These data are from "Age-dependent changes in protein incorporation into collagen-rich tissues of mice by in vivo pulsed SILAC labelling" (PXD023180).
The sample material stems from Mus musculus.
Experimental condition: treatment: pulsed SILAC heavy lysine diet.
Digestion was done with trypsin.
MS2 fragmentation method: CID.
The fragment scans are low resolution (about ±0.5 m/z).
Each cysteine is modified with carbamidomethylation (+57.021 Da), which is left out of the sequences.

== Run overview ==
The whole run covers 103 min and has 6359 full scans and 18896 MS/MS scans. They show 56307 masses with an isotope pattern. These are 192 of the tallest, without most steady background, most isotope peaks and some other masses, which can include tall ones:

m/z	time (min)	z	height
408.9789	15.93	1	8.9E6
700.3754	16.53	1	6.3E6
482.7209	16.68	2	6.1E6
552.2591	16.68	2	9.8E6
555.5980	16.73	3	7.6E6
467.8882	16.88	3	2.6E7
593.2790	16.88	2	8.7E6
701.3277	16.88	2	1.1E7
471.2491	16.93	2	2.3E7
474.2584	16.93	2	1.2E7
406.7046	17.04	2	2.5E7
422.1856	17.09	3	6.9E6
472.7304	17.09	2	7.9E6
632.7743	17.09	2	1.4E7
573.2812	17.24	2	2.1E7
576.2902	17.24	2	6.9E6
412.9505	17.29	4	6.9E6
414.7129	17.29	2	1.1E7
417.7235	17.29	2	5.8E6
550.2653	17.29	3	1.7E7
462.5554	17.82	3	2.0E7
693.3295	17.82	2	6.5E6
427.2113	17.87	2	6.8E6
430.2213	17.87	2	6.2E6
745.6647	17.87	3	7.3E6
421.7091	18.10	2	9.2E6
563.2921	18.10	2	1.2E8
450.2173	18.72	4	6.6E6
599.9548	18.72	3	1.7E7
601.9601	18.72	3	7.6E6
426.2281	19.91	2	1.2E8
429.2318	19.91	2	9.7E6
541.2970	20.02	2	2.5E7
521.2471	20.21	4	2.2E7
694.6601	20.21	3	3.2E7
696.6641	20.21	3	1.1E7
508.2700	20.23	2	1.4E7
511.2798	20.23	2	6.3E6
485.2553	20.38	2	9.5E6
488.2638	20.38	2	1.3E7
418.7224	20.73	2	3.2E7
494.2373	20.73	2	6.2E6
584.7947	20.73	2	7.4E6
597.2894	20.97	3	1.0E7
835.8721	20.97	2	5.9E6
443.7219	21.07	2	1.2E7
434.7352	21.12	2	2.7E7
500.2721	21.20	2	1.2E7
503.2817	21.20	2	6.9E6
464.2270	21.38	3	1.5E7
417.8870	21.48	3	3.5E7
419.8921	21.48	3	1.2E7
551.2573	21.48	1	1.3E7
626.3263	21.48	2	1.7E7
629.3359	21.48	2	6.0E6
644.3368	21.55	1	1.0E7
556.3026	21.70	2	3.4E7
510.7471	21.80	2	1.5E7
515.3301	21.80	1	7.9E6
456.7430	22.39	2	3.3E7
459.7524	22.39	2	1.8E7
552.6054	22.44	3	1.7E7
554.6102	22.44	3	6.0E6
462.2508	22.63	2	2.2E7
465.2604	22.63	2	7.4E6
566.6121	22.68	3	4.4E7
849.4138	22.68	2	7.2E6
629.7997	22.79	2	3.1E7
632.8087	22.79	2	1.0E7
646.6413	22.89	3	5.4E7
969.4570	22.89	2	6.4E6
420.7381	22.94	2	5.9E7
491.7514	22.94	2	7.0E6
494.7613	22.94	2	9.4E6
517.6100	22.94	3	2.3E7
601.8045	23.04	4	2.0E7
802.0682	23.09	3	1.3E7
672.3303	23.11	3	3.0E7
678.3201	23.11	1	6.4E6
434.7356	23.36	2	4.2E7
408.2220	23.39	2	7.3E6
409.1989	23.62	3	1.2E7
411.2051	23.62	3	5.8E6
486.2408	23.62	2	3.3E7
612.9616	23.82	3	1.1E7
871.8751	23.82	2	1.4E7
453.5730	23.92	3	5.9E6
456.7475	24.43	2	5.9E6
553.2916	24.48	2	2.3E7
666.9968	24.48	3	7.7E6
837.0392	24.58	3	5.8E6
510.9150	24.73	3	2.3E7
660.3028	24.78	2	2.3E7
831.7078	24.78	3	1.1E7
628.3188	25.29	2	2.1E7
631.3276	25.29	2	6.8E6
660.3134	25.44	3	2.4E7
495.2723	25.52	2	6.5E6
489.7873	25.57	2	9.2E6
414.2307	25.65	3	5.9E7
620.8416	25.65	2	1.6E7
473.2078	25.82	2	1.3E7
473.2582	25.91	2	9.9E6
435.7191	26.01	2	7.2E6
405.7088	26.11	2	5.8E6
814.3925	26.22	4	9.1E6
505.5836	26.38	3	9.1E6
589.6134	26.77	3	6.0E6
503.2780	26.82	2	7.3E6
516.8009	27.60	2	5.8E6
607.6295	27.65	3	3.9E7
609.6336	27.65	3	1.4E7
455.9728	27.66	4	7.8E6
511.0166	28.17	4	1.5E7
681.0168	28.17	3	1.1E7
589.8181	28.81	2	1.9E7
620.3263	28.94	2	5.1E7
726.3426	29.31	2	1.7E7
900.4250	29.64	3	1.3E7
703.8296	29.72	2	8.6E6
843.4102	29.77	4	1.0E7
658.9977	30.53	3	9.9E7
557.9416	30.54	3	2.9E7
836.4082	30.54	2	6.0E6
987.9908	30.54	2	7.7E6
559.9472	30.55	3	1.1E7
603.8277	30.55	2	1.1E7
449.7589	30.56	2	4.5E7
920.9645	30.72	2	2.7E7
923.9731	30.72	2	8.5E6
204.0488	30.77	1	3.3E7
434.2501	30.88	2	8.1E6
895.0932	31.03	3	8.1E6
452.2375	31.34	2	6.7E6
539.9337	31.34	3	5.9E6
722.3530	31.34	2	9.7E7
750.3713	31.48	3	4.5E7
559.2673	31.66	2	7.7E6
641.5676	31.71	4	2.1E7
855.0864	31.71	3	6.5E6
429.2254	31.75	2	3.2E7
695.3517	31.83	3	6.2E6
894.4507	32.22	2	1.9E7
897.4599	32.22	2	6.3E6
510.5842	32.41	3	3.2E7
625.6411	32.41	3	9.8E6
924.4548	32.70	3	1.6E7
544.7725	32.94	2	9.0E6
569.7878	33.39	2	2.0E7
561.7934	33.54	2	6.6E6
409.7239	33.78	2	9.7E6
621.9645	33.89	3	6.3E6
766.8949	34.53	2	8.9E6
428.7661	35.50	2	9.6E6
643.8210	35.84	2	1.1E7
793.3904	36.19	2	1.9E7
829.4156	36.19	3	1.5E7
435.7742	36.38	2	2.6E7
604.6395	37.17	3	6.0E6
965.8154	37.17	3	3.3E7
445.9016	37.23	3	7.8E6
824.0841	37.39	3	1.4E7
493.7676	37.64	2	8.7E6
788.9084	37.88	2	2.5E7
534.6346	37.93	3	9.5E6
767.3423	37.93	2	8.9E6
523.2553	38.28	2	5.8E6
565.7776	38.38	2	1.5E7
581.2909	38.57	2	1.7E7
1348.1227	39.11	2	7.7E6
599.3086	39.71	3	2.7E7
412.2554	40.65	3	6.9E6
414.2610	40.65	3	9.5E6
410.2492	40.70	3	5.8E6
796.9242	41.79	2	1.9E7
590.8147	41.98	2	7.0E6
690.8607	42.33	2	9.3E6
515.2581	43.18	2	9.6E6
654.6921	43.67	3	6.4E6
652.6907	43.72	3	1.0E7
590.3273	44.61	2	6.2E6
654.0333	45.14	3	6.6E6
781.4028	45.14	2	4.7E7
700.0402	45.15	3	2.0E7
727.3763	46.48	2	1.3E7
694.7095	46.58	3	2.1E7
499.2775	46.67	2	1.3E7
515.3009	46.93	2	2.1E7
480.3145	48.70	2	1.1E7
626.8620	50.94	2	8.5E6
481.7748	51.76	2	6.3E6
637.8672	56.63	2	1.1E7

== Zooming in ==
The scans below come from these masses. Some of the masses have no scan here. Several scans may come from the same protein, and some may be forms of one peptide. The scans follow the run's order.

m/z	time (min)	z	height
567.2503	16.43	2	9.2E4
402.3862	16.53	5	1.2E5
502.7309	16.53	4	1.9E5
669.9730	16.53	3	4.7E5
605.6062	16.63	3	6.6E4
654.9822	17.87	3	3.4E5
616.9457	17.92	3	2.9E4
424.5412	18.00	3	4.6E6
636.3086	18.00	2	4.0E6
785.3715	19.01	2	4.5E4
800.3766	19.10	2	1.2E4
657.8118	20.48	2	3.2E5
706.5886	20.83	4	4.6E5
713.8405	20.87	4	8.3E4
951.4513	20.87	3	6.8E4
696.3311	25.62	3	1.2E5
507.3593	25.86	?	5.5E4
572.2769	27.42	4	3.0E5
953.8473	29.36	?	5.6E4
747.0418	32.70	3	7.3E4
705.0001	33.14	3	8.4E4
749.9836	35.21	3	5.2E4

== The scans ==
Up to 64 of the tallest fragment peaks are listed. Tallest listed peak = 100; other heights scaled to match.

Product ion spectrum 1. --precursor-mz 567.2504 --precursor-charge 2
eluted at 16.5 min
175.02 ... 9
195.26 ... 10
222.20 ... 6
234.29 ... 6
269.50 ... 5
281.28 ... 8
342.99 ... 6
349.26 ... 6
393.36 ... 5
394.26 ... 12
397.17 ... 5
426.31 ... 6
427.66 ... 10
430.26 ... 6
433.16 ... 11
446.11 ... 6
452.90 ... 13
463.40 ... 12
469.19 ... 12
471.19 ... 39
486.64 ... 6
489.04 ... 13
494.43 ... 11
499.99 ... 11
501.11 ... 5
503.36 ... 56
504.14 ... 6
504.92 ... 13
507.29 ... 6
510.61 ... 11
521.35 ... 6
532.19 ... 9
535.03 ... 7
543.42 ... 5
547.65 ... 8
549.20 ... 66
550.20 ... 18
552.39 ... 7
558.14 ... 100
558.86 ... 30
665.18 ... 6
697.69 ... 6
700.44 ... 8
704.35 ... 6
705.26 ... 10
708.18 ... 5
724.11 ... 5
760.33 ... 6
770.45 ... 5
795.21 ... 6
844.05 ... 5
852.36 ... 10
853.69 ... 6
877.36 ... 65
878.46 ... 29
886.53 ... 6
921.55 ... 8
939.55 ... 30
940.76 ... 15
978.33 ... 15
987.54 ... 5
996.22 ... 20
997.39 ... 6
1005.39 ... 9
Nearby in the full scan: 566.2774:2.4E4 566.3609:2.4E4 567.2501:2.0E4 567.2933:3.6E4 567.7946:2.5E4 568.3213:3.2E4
Assigned peaks:
  175.02 y1 +R
  349.26 y3 +SS
  852.36 y9
  939.55 y10 +S
  195.26 b2 +HG
  426.31 b5 +SGS
  921.55 y10-H2O
  558.14 p-H2O++
Peptide matches: {"HGSGSGQSSSSR": "99%"}

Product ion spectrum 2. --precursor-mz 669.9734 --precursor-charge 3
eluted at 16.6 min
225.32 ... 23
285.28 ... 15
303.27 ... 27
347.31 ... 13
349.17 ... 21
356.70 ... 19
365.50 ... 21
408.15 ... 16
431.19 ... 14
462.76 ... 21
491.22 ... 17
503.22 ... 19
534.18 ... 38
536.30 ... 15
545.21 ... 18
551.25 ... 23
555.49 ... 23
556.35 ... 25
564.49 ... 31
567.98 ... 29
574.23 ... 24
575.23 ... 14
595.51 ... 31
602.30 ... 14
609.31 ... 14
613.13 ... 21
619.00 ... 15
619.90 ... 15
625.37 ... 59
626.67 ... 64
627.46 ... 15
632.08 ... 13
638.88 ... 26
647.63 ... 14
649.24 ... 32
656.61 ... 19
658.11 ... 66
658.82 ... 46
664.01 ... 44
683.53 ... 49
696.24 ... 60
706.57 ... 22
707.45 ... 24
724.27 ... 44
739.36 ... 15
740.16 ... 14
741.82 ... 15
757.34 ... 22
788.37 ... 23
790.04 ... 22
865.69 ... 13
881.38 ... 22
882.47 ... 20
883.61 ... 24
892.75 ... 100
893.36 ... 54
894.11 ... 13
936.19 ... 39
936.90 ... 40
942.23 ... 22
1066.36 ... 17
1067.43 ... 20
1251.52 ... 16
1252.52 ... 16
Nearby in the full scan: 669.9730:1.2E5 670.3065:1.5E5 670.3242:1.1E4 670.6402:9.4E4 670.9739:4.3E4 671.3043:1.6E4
Assigned peaks:
  303.27 y2 +QR
  431.19 y3 +Q
  625.37 y5 +GH
  696.24 y6 +A
  881.38 y8 +GQ
  1066.36 y10 +GQ
  534.18 y10++
  1251.52 y12 +GQ
  626.67 y12++
  892.75 y18++
  595.51 y18+++
  936.19 y19++ +S
  757.34 b8
  942.23 b10 +GQ
  564.49 b12++ +GQ
  656.61 b14++ +GQ
  551.25 y4-NH3
  545.21 b6-H2O
  602.30 b7-H2O
  739.36 b8-H2O
  462.76 b10-H2O++
  491.22 b11-H2O++
  683.53 b15-H2O++
  408.15 b5-H2O or b9++
  664.01 p-H2O+++
Peptide matches: {"HSGSGHGHGQGQGQAGHQQR": "99%"}

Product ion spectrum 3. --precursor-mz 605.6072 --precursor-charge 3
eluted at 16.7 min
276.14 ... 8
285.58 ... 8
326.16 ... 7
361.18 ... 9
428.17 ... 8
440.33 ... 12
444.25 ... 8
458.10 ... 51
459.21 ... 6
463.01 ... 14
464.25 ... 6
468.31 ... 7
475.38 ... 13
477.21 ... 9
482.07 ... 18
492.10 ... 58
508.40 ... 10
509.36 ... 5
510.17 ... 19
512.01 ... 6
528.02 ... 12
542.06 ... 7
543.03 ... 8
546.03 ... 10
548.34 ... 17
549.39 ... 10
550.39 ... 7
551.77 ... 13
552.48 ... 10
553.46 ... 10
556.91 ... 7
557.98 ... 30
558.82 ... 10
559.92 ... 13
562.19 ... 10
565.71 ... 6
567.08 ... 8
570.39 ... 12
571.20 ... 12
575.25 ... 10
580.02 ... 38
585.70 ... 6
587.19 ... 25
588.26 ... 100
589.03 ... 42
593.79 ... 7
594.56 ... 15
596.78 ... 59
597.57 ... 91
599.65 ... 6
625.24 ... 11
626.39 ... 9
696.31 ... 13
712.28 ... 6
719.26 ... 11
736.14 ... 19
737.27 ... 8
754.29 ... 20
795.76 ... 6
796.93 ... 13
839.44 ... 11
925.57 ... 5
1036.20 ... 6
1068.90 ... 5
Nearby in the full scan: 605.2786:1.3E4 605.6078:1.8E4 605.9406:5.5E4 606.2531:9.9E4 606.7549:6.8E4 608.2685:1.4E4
Assigned peaks: no ion series assigned
Peptide matches: unassigned

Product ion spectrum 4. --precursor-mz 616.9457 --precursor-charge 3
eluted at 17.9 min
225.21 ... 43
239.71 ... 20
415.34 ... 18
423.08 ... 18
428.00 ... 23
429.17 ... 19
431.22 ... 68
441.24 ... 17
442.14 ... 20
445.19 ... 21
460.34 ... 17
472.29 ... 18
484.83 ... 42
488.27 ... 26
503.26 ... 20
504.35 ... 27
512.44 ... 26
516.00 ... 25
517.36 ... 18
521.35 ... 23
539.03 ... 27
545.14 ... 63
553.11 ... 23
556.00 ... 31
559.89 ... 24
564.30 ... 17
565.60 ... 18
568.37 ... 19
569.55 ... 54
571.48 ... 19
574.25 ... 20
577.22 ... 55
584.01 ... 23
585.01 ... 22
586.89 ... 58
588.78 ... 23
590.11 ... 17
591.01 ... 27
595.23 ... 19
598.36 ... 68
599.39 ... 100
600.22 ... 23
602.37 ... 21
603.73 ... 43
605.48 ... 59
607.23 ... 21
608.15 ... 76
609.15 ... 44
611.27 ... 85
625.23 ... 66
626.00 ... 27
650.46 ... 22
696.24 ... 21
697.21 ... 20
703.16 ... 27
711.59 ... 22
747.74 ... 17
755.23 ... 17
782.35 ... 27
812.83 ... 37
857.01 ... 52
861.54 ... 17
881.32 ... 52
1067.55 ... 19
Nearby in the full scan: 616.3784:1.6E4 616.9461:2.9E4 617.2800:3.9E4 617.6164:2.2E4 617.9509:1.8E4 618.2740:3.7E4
Assigned peaks:
  431.22 y3 +QQR
  625.23 y5 +GH
  696.24 y6 +A
  881.32 y8 +GQ
  441.24 y8++
  812.83 y16++
  571.48 y17+++ +S
  225.21 b2 +HS
  484.83 b10++
  577.22 b12++ +GQ
  545.14 b6-H2O
  504.35 b11-H2O++
  568.37 y4 or b12-H2O++
  611.27 p-H2O+++
Peptide matches: {"HSGSGHGYGQGQAGHQQR": "85%"}

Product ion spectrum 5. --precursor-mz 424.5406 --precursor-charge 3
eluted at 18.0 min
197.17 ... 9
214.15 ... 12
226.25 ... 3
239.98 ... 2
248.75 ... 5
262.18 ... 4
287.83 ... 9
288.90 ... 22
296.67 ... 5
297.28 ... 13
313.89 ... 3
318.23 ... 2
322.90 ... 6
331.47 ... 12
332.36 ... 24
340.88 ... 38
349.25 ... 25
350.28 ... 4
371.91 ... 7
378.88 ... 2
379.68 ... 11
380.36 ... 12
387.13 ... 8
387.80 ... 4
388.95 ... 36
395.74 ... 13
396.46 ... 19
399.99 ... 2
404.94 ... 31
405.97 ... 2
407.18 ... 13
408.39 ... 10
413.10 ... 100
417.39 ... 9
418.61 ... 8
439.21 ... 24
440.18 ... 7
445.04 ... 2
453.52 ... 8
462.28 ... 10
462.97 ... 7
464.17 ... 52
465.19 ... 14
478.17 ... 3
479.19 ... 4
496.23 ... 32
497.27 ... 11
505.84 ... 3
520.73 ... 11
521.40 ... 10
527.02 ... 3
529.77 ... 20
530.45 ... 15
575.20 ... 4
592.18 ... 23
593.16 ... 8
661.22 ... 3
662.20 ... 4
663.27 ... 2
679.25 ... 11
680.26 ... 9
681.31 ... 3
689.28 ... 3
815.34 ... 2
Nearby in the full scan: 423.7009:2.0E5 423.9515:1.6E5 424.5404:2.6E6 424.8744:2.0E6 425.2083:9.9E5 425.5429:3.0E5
Assigned peaks:
  262.18 y2 +SR
  349.25 y3 +S
  464.17 y4 +D
  592.18 y5 +Q
  679.25 y6 +S
  388.95 y7++ +P
  417.39 y8++ +G
  529.77 y10++ +PQ
  214.15 b2 +GR
  439.21 b4 +PQ
  496.23 b5 +G
  248.75 b5++
  297.28 b6++ +P
  340.88 b7++ +S
  404.94 b8++ +Q
  462.28 b9++ +D
  505.84 b10++ +S
  661.22 y6-H2O
  379.68 y7-H2O++
  815.34 y8-H2O
  520.73 y10-H2O++
  479.19 b5-NH3
  395.74 b8-H2O++
  350.28 y3 M+1
  440.18 b4 M+1
  465.19 y4 M+1
  497.27 b5 M+1
  593.16 y5 M+1
Peptide matches: {"GRPQGPSQDSSR": "99%"}

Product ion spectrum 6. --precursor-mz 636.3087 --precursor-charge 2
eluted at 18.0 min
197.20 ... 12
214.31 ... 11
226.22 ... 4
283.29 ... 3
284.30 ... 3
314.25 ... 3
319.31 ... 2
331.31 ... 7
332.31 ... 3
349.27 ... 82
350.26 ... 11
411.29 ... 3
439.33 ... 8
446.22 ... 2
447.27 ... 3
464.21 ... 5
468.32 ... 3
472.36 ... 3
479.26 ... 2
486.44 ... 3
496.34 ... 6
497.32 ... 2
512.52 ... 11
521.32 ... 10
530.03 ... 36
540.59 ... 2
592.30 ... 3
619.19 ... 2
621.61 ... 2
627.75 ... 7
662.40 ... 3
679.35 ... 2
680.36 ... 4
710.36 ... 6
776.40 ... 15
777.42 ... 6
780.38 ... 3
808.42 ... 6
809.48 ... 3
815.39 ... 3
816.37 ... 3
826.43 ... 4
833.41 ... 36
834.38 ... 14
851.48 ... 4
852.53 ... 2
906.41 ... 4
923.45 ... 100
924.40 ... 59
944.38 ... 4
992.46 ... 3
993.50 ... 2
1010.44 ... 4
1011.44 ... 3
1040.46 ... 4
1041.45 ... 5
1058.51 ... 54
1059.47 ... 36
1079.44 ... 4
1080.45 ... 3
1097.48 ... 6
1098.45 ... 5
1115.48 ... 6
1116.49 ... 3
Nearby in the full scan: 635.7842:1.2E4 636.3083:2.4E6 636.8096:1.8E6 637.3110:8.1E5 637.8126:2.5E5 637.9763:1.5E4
Same neutral mass as scan 5, at another charge and at about the same time. Recurring here: that scan's b2, b4, b5, y3, y4, y5, y6 and y10++.
Assigned peaks:
  349.27 y3 +SSR
  464.21 y4 +D
  592.30 y5 +Q
  679.35 y6 +S
  776.40 y7 +P
  833.41 y8 +G
  1058.51 y10 +PQ
  530.03 y10++
  214.31 b2 +GR
  439.33 b4 +PQ
  496.34 b5 +G
  680.36 b7 +PS
  808.42 b8 +Q
  923.45 b9 +D
  1010.44 b10 +S
  1097.48 b11 +S
  446.22 y4-H2O
  447.27 y4-NH3
  815.39 y8-H2O
  816.37 y8-NH3
  944.38 y9-NH3
  1040.46 y10-H2O
  1041.45 y10-NH3
  197.20 b2-NH3
  479.26 b5-NH3
  906.41 b9-NH3
  992.46 b10-H2O
  1079.44 b11-H2O
  283.29 a3
  411.29 a4
  468.32 a5
  350.26 y3 M+1
  497.32 b5 M+1
  777.42 y7 M+1
  809.48 b8 M+1
  834.38 y8 M+1
  924.40 b9 M+1
  1011.44 b10 M+1
  1059.47 y10 M+1
  1098.45 b11 M+1
Peptide matches: {"GRPQGPSQDSSR": "99%"}

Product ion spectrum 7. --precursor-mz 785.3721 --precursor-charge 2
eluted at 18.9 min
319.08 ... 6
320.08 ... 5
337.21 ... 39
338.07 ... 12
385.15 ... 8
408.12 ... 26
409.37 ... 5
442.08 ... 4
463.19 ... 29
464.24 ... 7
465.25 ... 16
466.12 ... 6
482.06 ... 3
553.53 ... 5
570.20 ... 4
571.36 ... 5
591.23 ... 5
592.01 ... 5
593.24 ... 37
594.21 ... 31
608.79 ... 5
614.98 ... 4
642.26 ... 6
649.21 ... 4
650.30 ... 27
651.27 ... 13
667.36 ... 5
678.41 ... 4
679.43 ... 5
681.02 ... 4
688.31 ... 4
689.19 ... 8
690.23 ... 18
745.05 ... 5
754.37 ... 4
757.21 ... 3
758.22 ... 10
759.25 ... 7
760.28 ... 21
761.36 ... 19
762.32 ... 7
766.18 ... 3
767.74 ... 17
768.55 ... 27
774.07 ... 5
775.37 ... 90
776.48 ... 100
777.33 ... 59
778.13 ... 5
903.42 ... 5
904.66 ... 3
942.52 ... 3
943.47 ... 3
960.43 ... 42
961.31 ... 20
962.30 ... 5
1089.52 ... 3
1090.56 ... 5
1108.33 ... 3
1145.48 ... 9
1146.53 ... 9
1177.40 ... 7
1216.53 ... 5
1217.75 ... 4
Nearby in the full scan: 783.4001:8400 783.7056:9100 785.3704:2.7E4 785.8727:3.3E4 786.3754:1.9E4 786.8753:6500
Assigned peaks:
  319.08 y3 +SGR
  463.19 y5 +SG
  591.23 y6 +Q
  678.41 y7 +S
  775.37 y8 +P
  903.42 y9 +Q
  960.43 y10 +G
  1145.48 y12 +GQ
  1216.53 y13 +A
  608.79 y13++
  667.36 b7
  758.22 y8-NH3
  942.52 y10-H2O
  337.21 b3-NH3
  408.12 b4-NH3
  465.25 b5-NH3
  593.24 b6-NH3
  649.21 b7-H2O
  650.30 b7-NH3
  1089.52 b11-H2O
  1090.56 b11-NH3
  776.48 p-H2O++
  466.12 b5-NH3 M+1
  651.27 b7-NH3 M+1
  961.31 y10 M+1
Peptide matches: {"QPQAGQGQPSQSGSGR": "99%"}

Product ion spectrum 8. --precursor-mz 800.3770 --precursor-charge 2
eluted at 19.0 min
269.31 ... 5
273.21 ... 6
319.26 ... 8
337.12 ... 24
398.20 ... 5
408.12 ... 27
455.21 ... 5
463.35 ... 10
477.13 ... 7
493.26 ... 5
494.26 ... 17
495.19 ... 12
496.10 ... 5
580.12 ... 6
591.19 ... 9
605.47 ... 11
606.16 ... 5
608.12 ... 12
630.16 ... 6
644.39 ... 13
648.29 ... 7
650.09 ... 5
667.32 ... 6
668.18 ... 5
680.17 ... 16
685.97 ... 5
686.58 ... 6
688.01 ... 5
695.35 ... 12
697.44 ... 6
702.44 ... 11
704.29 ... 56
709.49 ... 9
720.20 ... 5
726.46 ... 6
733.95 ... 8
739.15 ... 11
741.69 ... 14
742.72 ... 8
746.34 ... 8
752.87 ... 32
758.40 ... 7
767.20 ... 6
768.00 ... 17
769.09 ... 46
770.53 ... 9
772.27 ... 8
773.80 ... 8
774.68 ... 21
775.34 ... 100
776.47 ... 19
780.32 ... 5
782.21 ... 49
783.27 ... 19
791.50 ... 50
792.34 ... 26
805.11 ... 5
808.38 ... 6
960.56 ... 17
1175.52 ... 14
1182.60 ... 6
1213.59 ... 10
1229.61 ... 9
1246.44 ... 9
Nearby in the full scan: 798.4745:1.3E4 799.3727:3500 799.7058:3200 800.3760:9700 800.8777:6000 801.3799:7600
Assigned peaks:
  319.26 y3 +SGR
  463.35 y5 +SG
  591.19 y6 +Q
  775.34 y8 +PS
  960.56 y10 +GQ
  1175.52 y12 +SQ
  1246.44 y13 +A
  688.01 y14++ +Q
  697.44 b7
  758.40 y8-NH3
  1229.61 y13-NH3
  337.12 b3-NH3
  408.12 b4-NH3
  494.26 b5-H2O
  680.17 b7-NH3
  808.38 b8-NH3
  791.50 p-H2O++
  776.47 y8 M+1
Peptide matches: {"QPQASQGQPSQSGSGR": "99%"}

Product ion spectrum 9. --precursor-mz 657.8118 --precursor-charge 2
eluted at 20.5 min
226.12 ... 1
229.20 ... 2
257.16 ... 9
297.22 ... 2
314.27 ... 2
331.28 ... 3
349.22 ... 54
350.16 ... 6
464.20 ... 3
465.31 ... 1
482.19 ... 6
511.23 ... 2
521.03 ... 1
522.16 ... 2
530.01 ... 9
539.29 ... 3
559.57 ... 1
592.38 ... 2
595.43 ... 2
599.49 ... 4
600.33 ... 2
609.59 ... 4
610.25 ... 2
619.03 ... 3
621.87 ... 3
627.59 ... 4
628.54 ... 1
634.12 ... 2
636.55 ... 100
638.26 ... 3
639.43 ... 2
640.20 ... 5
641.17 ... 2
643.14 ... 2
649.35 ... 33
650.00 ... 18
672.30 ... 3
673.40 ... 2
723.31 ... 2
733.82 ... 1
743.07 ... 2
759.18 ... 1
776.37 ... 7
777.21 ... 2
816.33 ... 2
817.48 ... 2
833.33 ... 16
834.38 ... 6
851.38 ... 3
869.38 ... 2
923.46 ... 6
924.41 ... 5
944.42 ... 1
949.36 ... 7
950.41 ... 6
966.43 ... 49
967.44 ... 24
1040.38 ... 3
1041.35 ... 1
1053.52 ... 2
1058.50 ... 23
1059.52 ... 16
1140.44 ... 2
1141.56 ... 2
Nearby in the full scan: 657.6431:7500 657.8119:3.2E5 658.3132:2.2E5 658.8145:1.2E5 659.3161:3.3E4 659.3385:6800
Relative to scan 6, the neutral mass is about 43.01 Da heavier. Shared peaks include scan 6's y3, y7, y8, y10 and y10++. Moved by the same mass: that scan's b2 to 257.16, b4 to 482.19, b5 to 539.29, b8 to 851.38, b9 to 966.43.
Assigned peaks:
  349.22 y3 +SSR
  776.37 y7
  833.33 y8 +G
  1058.50 y10 +PQ
  530.01 y10++
  257.16 b2 +[Carbamyl]-GR
  482.19 b4 +PQ
  539.29 b5 +G
  851.38 b8 +PSQ
  966.43 b9 +D
  1053.52 b10 +S
  816.33 y8-NH3
  949.36 b9-NH3
  350.16 y3 M+1
  777.21 y7 M+1
  817.48 y8-NH3 M+1
  967.44 b9 M+1
  1059.52 y10 M+1
Peptide matches: {"[Carbamyl]-GRPQGPSQDSSR": "85%"}

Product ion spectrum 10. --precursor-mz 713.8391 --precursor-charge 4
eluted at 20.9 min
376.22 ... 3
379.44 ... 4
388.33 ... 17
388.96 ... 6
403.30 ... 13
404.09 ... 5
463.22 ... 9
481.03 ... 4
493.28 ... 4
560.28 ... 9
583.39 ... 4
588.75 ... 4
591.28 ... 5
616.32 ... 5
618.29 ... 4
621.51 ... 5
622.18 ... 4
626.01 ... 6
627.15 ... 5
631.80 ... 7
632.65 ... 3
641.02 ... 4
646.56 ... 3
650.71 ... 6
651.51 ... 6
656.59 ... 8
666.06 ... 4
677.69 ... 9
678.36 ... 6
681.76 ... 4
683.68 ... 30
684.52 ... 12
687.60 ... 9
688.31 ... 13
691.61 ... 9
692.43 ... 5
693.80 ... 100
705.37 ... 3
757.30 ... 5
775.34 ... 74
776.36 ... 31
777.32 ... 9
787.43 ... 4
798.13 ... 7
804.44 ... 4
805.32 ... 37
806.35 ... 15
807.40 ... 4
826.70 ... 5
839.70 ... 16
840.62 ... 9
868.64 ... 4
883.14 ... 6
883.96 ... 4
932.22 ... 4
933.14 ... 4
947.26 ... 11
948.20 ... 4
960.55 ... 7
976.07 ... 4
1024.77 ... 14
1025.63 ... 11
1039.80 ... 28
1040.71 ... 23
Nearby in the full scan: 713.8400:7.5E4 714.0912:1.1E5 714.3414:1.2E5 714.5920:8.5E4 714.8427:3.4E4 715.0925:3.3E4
Relative to scan 8, this peptide measures about 1252.59 Da heavier. Recurring here: that scan's y5, y6, y8, y10 and y14++.
Assigned peaks:
  376.22 y4
  463.22 y5 +S
  591.28 y6 +Q
  678.36 y7 +S
  775.34 y8 +P
  388.33 y8++
  960.55 y10 +GQ
  688.31 y14++
  805.32 y24+++
  691.61 b13++
  839.70 b16++ +PQA
  560.28 b16+++
  947.26 b18++ +SQ
  1039.80 b20++ +GQ
  693.80 b20+++
  757.30 y8-H2O
  776.36 y8 M+1
Peptide matches: {"GRPQGPSQDSSRQPQASQGQPSQSGSGR": "95%"}

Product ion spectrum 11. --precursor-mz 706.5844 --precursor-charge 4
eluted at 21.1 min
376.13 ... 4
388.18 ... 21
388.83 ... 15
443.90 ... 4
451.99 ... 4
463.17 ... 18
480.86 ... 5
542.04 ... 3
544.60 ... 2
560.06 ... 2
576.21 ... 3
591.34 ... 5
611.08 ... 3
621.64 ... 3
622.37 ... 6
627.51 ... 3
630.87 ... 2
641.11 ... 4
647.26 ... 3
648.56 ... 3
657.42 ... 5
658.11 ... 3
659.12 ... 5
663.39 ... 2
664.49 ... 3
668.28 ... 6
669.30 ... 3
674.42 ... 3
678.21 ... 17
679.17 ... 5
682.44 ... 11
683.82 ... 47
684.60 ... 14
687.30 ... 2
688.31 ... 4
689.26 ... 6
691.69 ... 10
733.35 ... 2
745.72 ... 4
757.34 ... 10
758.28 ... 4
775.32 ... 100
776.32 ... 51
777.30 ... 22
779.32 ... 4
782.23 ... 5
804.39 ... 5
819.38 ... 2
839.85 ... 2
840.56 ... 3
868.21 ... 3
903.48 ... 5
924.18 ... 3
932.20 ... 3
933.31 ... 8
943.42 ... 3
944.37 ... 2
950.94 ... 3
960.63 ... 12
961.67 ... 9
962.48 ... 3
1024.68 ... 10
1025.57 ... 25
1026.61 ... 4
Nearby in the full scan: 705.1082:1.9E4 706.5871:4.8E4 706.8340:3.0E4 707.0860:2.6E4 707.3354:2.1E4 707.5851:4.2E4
Assigned peaks:
  376.13 y4
  463.17 y5 +S
  591.34 y6 +Q
  678.21 y7 +S
  775.32 y8 +P
  388.18 y8++
  903.48 y9 +Q
  950.94 y19++
  691.69 b13++
  683.82 b20+++
  757.34 y8-H2O
  960.63 y10 or b19++
  679.17 y7 M+1
  776.32 y8 M+1
Peptide matches: {"GRPQGPSQDSSRQ[Deamidated]PQAGQGQPSQSGSGR": "35%", "GRPQ[Deamidated]GPSQDSSRQPQAGQGQPSQSGSGR": "25%", "GRPQGPSQDSSRQPQ[Deamidated]AGQGQPSQSGSGR": "20%", "GRPQGPSQ[Deamidated]DSSRQPQAGQGQPSQSGSGR": "15%"}
These differ only in where the modification sits.

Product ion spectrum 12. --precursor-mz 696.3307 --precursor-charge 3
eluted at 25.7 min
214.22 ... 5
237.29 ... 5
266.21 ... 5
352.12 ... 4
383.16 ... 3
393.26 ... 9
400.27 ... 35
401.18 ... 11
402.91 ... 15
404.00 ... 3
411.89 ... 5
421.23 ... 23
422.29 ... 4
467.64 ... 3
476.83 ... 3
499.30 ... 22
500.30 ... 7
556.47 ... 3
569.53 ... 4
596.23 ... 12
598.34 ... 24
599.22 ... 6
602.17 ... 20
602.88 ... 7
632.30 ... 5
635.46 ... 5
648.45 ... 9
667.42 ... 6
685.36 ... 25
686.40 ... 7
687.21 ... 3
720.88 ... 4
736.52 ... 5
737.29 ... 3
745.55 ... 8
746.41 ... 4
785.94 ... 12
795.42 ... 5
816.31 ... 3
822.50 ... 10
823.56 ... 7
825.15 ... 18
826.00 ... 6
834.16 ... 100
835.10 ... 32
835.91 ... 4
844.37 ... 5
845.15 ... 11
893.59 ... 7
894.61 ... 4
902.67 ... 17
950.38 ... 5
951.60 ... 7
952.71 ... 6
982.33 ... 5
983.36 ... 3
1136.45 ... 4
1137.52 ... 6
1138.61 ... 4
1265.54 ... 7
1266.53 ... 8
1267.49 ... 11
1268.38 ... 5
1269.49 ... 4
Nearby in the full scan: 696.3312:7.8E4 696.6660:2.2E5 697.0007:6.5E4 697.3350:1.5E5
Assigned peaks:
  400.27 y3 +PQR
  499.30 y4 +V
  598.34 y5 +V
  685.36 y6 +S
  822.50 y7 +H
  951.60 y8 +E
  1137.52 y10 +GE
  569.53 y10++
  1266.53 y11 +E
  720.88 y13++ +SS
  834.16 y15++ +PE
  902.67 y16++ +H
  602.17 y16+++
  421.23 b4
  950.38 b9
  1136.45 b11 +GE
  1265.54 b12 +E
  745.55 b14++ +HS
  844.37 b16++ +VV
  825.15 y15-H2O++
  266.21 b3-H2O
  393.26 a4
  401.18 y3 M+1
  422.29 b4 M+1
  599.22 y5 M+1
  686.40 y6 M+1
  823.56 y7 M+1
  1138.61 y10 M+1
Peptide matches: {"SPVHPESSEGEEHSVVPQR": "99%"}

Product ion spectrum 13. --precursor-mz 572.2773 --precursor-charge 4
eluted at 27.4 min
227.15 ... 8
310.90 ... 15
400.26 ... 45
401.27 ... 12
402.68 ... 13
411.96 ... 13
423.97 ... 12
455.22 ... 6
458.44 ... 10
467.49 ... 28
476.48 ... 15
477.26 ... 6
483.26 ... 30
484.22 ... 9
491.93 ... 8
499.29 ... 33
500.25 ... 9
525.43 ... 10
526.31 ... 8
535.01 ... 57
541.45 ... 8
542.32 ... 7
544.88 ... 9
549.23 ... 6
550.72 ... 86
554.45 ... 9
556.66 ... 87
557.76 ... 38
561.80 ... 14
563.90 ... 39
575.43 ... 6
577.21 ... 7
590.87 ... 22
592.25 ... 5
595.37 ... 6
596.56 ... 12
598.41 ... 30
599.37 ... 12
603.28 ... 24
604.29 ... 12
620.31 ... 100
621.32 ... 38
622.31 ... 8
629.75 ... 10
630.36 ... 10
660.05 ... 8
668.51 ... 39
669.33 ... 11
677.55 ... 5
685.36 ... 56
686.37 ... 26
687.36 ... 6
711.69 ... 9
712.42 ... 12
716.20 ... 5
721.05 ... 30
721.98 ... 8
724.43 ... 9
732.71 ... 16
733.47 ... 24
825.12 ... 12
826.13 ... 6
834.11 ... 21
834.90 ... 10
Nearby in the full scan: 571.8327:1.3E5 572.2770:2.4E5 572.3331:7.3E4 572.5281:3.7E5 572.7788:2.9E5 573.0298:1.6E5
Relative to scan 12, the neutral mass is about 199.11 Da heavier. Recurring here: that scan's y3, y4, y5, y6, y13++ and y15++. Moved by the same mass: scan 12's b4 to 620.31 (b5 here).
Assigned peaks:
  400.26 y3 +PQR
  499.29 y4 +V
  598.41 y5 +V
  685.36 y6 +S
  411.96 y7++ +H
  476.48 y8++ +E
  677.55 y12++
  721.05 y13++ +S
  834.11 y15++ +PE
  483.26 b4
  620.31 b5 +H
  310.90 b5++
  423.97 b7++ +PE
  575.43 b10++ +SSE
  668.51 b12++ +GE
  563.90 b15+++ +EHS
  603.28 b5-NH3
  455.22 a4
  401.27 y3 M+1
  484.22 b4 M+1
  500.25 y4 M+1
  599.37 y5 M+1
  604.29 b5-NH3 M+1
  621.32 b5 M+1
  686.37 y6 M+1
Peptide matches: {"[Carbamyl]-RSPVHPESSEGEEHSVVPQR": "75%"}

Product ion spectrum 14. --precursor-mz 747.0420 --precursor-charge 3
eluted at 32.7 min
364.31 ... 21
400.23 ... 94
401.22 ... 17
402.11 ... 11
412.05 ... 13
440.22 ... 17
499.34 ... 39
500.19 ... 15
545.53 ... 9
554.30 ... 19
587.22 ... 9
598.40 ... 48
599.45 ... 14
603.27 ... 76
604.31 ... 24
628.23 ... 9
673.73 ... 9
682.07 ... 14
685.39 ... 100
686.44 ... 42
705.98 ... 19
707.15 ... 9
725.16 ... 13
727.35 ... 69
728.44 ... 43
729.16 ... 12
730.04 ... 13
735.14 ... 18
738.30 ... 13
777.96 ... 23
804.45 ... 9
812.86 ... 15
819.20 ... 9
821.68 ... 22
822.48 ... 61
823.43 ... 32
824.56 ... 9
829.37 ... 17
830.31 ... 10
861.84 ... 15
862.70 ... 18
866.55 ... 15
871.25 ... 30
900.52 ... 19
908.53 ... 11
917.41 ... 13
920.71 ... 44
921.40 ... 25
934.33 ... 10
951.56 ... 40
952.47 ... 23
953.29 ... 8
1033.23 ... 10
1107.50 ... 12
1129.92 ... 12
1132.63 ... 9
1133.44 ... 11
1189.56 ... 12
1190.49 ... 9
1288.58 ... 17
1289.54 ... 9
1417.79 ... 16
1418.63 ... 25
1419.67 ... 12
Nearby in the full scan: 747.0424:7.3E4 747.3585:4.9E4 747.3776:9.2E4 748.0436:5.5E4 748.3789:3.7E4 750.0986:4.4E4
Assigned peaks:
  400.23 y3 +PQR
  499.34 y4 +V
  598.40 y5 +V
  685.39 y6 +S
  822.48 y7 +H
  951.56 y8 +E
  1107.50 y10 +GV
  554.30 y10++
  705.98 y13++ +SSE
  819.20 y15++ +PE
  900.52 y16++ +Y
  440.22 b4
  603.27 b5 +Y
  829.37 b7 +PE
  1132.63 b10 +SSE
  1189.56 b11 +G
  1288.58 b12 +V
  1417.79 b13 +E
  777.96 b14++ +H
  821.68 b15++ +S
  871.25 b16++ +V
  920.71 b17++ +V
  804.45 y7-H2O
  1033.23 b19++ or y19-H2O++
  401.22 y3 M+1
  500.19 y4 M+1
  599.45 y5 M+1
  604.31 b5 M+1
  686.44 y6 M+1
  823.43 y7 M+1
  830.31 b7 M+1
  952.47 y8 M+1
  1190.49 b11 M+1
  1289.54 b12 M+1
Peptide matches: {"RSPVYPESSEGVEHSVVPQR": "99%"}

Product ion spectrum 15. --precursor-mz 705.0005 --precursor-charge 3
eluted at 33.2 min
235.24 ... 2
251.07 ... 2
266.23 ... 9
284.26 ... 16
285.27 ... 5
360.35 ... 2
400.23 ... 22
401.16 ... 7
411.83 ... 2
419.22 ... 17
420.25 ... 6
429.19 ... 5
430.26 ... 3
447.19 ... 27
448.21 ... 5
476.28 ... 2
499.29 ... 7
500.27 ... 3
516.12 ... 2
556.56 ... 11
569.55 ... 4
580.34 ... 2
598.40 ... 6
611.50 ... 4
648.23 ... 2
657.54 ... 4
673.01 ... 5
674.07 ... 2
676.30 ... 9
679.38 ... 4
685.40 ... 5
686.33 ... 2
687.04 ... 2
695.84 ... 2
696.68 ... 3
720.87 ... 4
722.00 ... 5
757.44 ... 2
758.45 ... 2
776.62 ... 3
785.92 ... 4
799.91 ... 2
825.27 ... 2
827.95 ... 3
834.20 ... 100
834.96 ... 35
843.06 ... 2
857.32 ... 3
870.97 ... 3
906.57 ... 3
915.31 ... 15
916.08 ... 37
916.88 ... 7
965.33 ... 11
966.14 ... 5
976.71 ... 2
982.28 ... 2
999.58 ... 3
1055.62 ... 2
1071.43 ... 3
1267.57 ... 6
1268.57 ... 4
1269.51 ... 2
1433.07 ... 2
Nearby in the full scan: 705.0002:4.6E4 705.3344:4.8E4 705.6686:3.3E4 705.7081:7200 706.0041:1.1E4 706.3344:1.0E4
Assigned peaks:
  400.23 y3 +PQR
  499.29 y4 +V
  598.40 y5 +V
  685.40 y6 +S
  411.83 y7++ +H
  476.28 y8++ +E
  720.87 y13++
  834.20 y15++ +PE
  556.56 y15+++
  915.31 y16++ +Y
  965.33 y17++ +V
  676.30 y18+++ +P
  284.26 b3 +SPV
  447.19 b4 +Y
  857.32 b16++
  580.34 y5-H2O
  266.23 b3-H2O
  429.19 b4-H2O
  419.22 a4
  401.16 y3 M+1
  448.21 b4 M+1
  500.27 y4 M+1
  686.33 y6 M+1
Peptide matches: {"SPVYPESSEGEEHSVVPQR": "99%"}

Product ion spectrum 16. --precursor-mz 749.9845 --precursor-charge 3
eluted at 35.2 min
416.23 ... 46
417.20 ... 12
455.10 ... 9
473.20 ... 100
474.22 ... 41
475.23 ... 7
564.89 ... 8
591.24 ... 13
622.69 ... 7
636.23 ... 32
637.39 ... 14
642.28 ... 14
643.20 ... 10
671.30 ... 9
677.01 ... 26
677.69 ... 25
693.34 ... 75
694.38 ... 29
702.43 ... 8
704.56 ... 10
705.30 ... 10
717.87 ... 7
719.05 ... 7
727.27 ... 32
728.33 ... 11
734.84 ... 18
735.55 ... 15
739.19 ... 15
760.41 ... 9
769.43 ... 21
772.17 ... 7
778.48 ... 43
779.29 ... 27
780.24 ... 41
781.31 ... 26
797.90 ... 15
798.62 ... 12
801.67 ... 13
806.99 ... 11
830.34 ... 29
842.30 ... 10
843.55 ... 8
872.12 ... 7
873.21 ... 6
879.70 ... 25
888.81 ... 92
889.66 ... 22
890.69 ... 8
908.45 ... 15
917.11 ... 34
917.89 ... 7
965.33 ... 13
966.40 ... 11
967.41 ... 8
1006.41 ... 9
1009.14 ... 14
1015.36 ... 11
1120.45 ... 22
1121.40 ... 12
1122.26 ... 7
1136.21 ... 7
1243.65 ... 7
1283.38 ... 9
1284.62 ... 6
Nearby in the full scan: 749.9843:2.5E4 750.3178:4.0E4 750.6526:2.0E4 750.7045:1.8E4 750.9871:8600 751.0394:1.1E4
Assigned peaks:
  416.23 y4
  473.20 y5 +G
  636.23 y6 +Y
  693.34 y7 +G
  780.24 y8 +S
  908.45 y9 +Q
  564.89 y11++ +YG
  1243.65 y12 +D
  622.69 y12++
  727.27 b7
  842.30 b8 +D
  1120.45 b10 +YD
  1283.38 b11 +Y
  642.28 b11++
  734.84 b13++ +GQ
  778.48 b14++ +S
  806.99 b15++ +G
  888.81 b16++ +Y
  917.11 b17++ +G
  1009.14 b19++ +PS
  769.43 b14-H2O++
  797.90 b15-H2O++
  965.33 y10 or b18++
  474.22 y5 M+1
  637.39 y6 M+1
  694.38 y7 M+1
  728.33 b7 M+1
  781.31 y8 M+1
  1121.40 b10 M+1
Peptide matches: {"HGSYGPQDYDYGQSGYGPSGR": "99%"}

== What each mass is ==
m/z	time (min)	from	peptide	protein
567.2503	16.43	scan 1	HGSGSGQSSSSR	Flg2
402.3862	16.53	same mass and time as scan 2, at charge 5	HSGSGHGHGQGQGQAGHQQR	Flg2
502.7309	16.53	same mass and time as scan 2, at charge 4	HSGSGHGHGQGQGQAGHQQR	Flg2
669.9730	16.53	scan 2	HSGSGHGHGQGQGQAGHQQR	Flg2
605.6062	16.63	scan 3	unknown	-
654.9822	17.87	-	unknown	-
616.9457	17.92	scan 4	HSGSGHGYGQGQAGHQQR	Flg2
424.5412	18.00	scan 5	GRPQGPSQDSSR	Flg2
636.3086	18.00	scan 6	GRPQGPSQDSSR	Flg2
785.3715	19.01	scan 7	QPQAGQGQPSQSGSGR	Flg2
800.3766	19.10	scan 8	QPQASQGQPSQSGSGR	Flg2
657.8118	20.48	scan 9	[Carbamyl]-GRPQGPSQDSSR	Flg2
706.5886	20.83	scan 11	GRPQGPSQDSSRQ[Deamidated]PQAGQGQPSQSGSGR (site uncertain)	Flg2
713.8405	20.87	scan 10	GRPQGPSQDSSRQPQASQGQPSQSGSGR	Flg2
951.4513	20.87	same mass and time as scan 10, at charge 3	GRPQGPSQDSSRQPQASQGQPSQSGSGR	Flg2
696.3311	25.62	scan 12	SPVHPESSEGEEHSVVPQR	Flg2
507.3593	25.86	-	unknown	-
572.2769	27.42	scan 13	[Carbamyl]-RSPVHPESSEGEEHSVVPQR (uncertain)	Flg2, if the peptide is right
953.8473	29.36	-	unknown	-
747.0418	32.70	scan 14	RSPVYPESSEGVEHSVVPQR	Flg2
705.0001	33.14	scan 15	SPVYPESSEGEEHSVVPQR	Flg2
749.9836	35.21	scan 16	HGSYGPQDYDYGQSGYGPSGR	Flg2

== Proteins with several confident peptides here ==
- Scans 1, 2, 4, 5, 6, 7, 8, 9, 10, 11, 12, 14, 15 and 16: 12 peptides of Filaggrin family member 2 (Flg2, A0AAA9WWH7). These scans cover residues 497-508, 984-995, 1062-1089, 1094-1132, 1296-1323, 3750-3768, 4869-4886, 5235-5254 and 6425-6445 of its 6708 residues. Scan 13 may belong here too.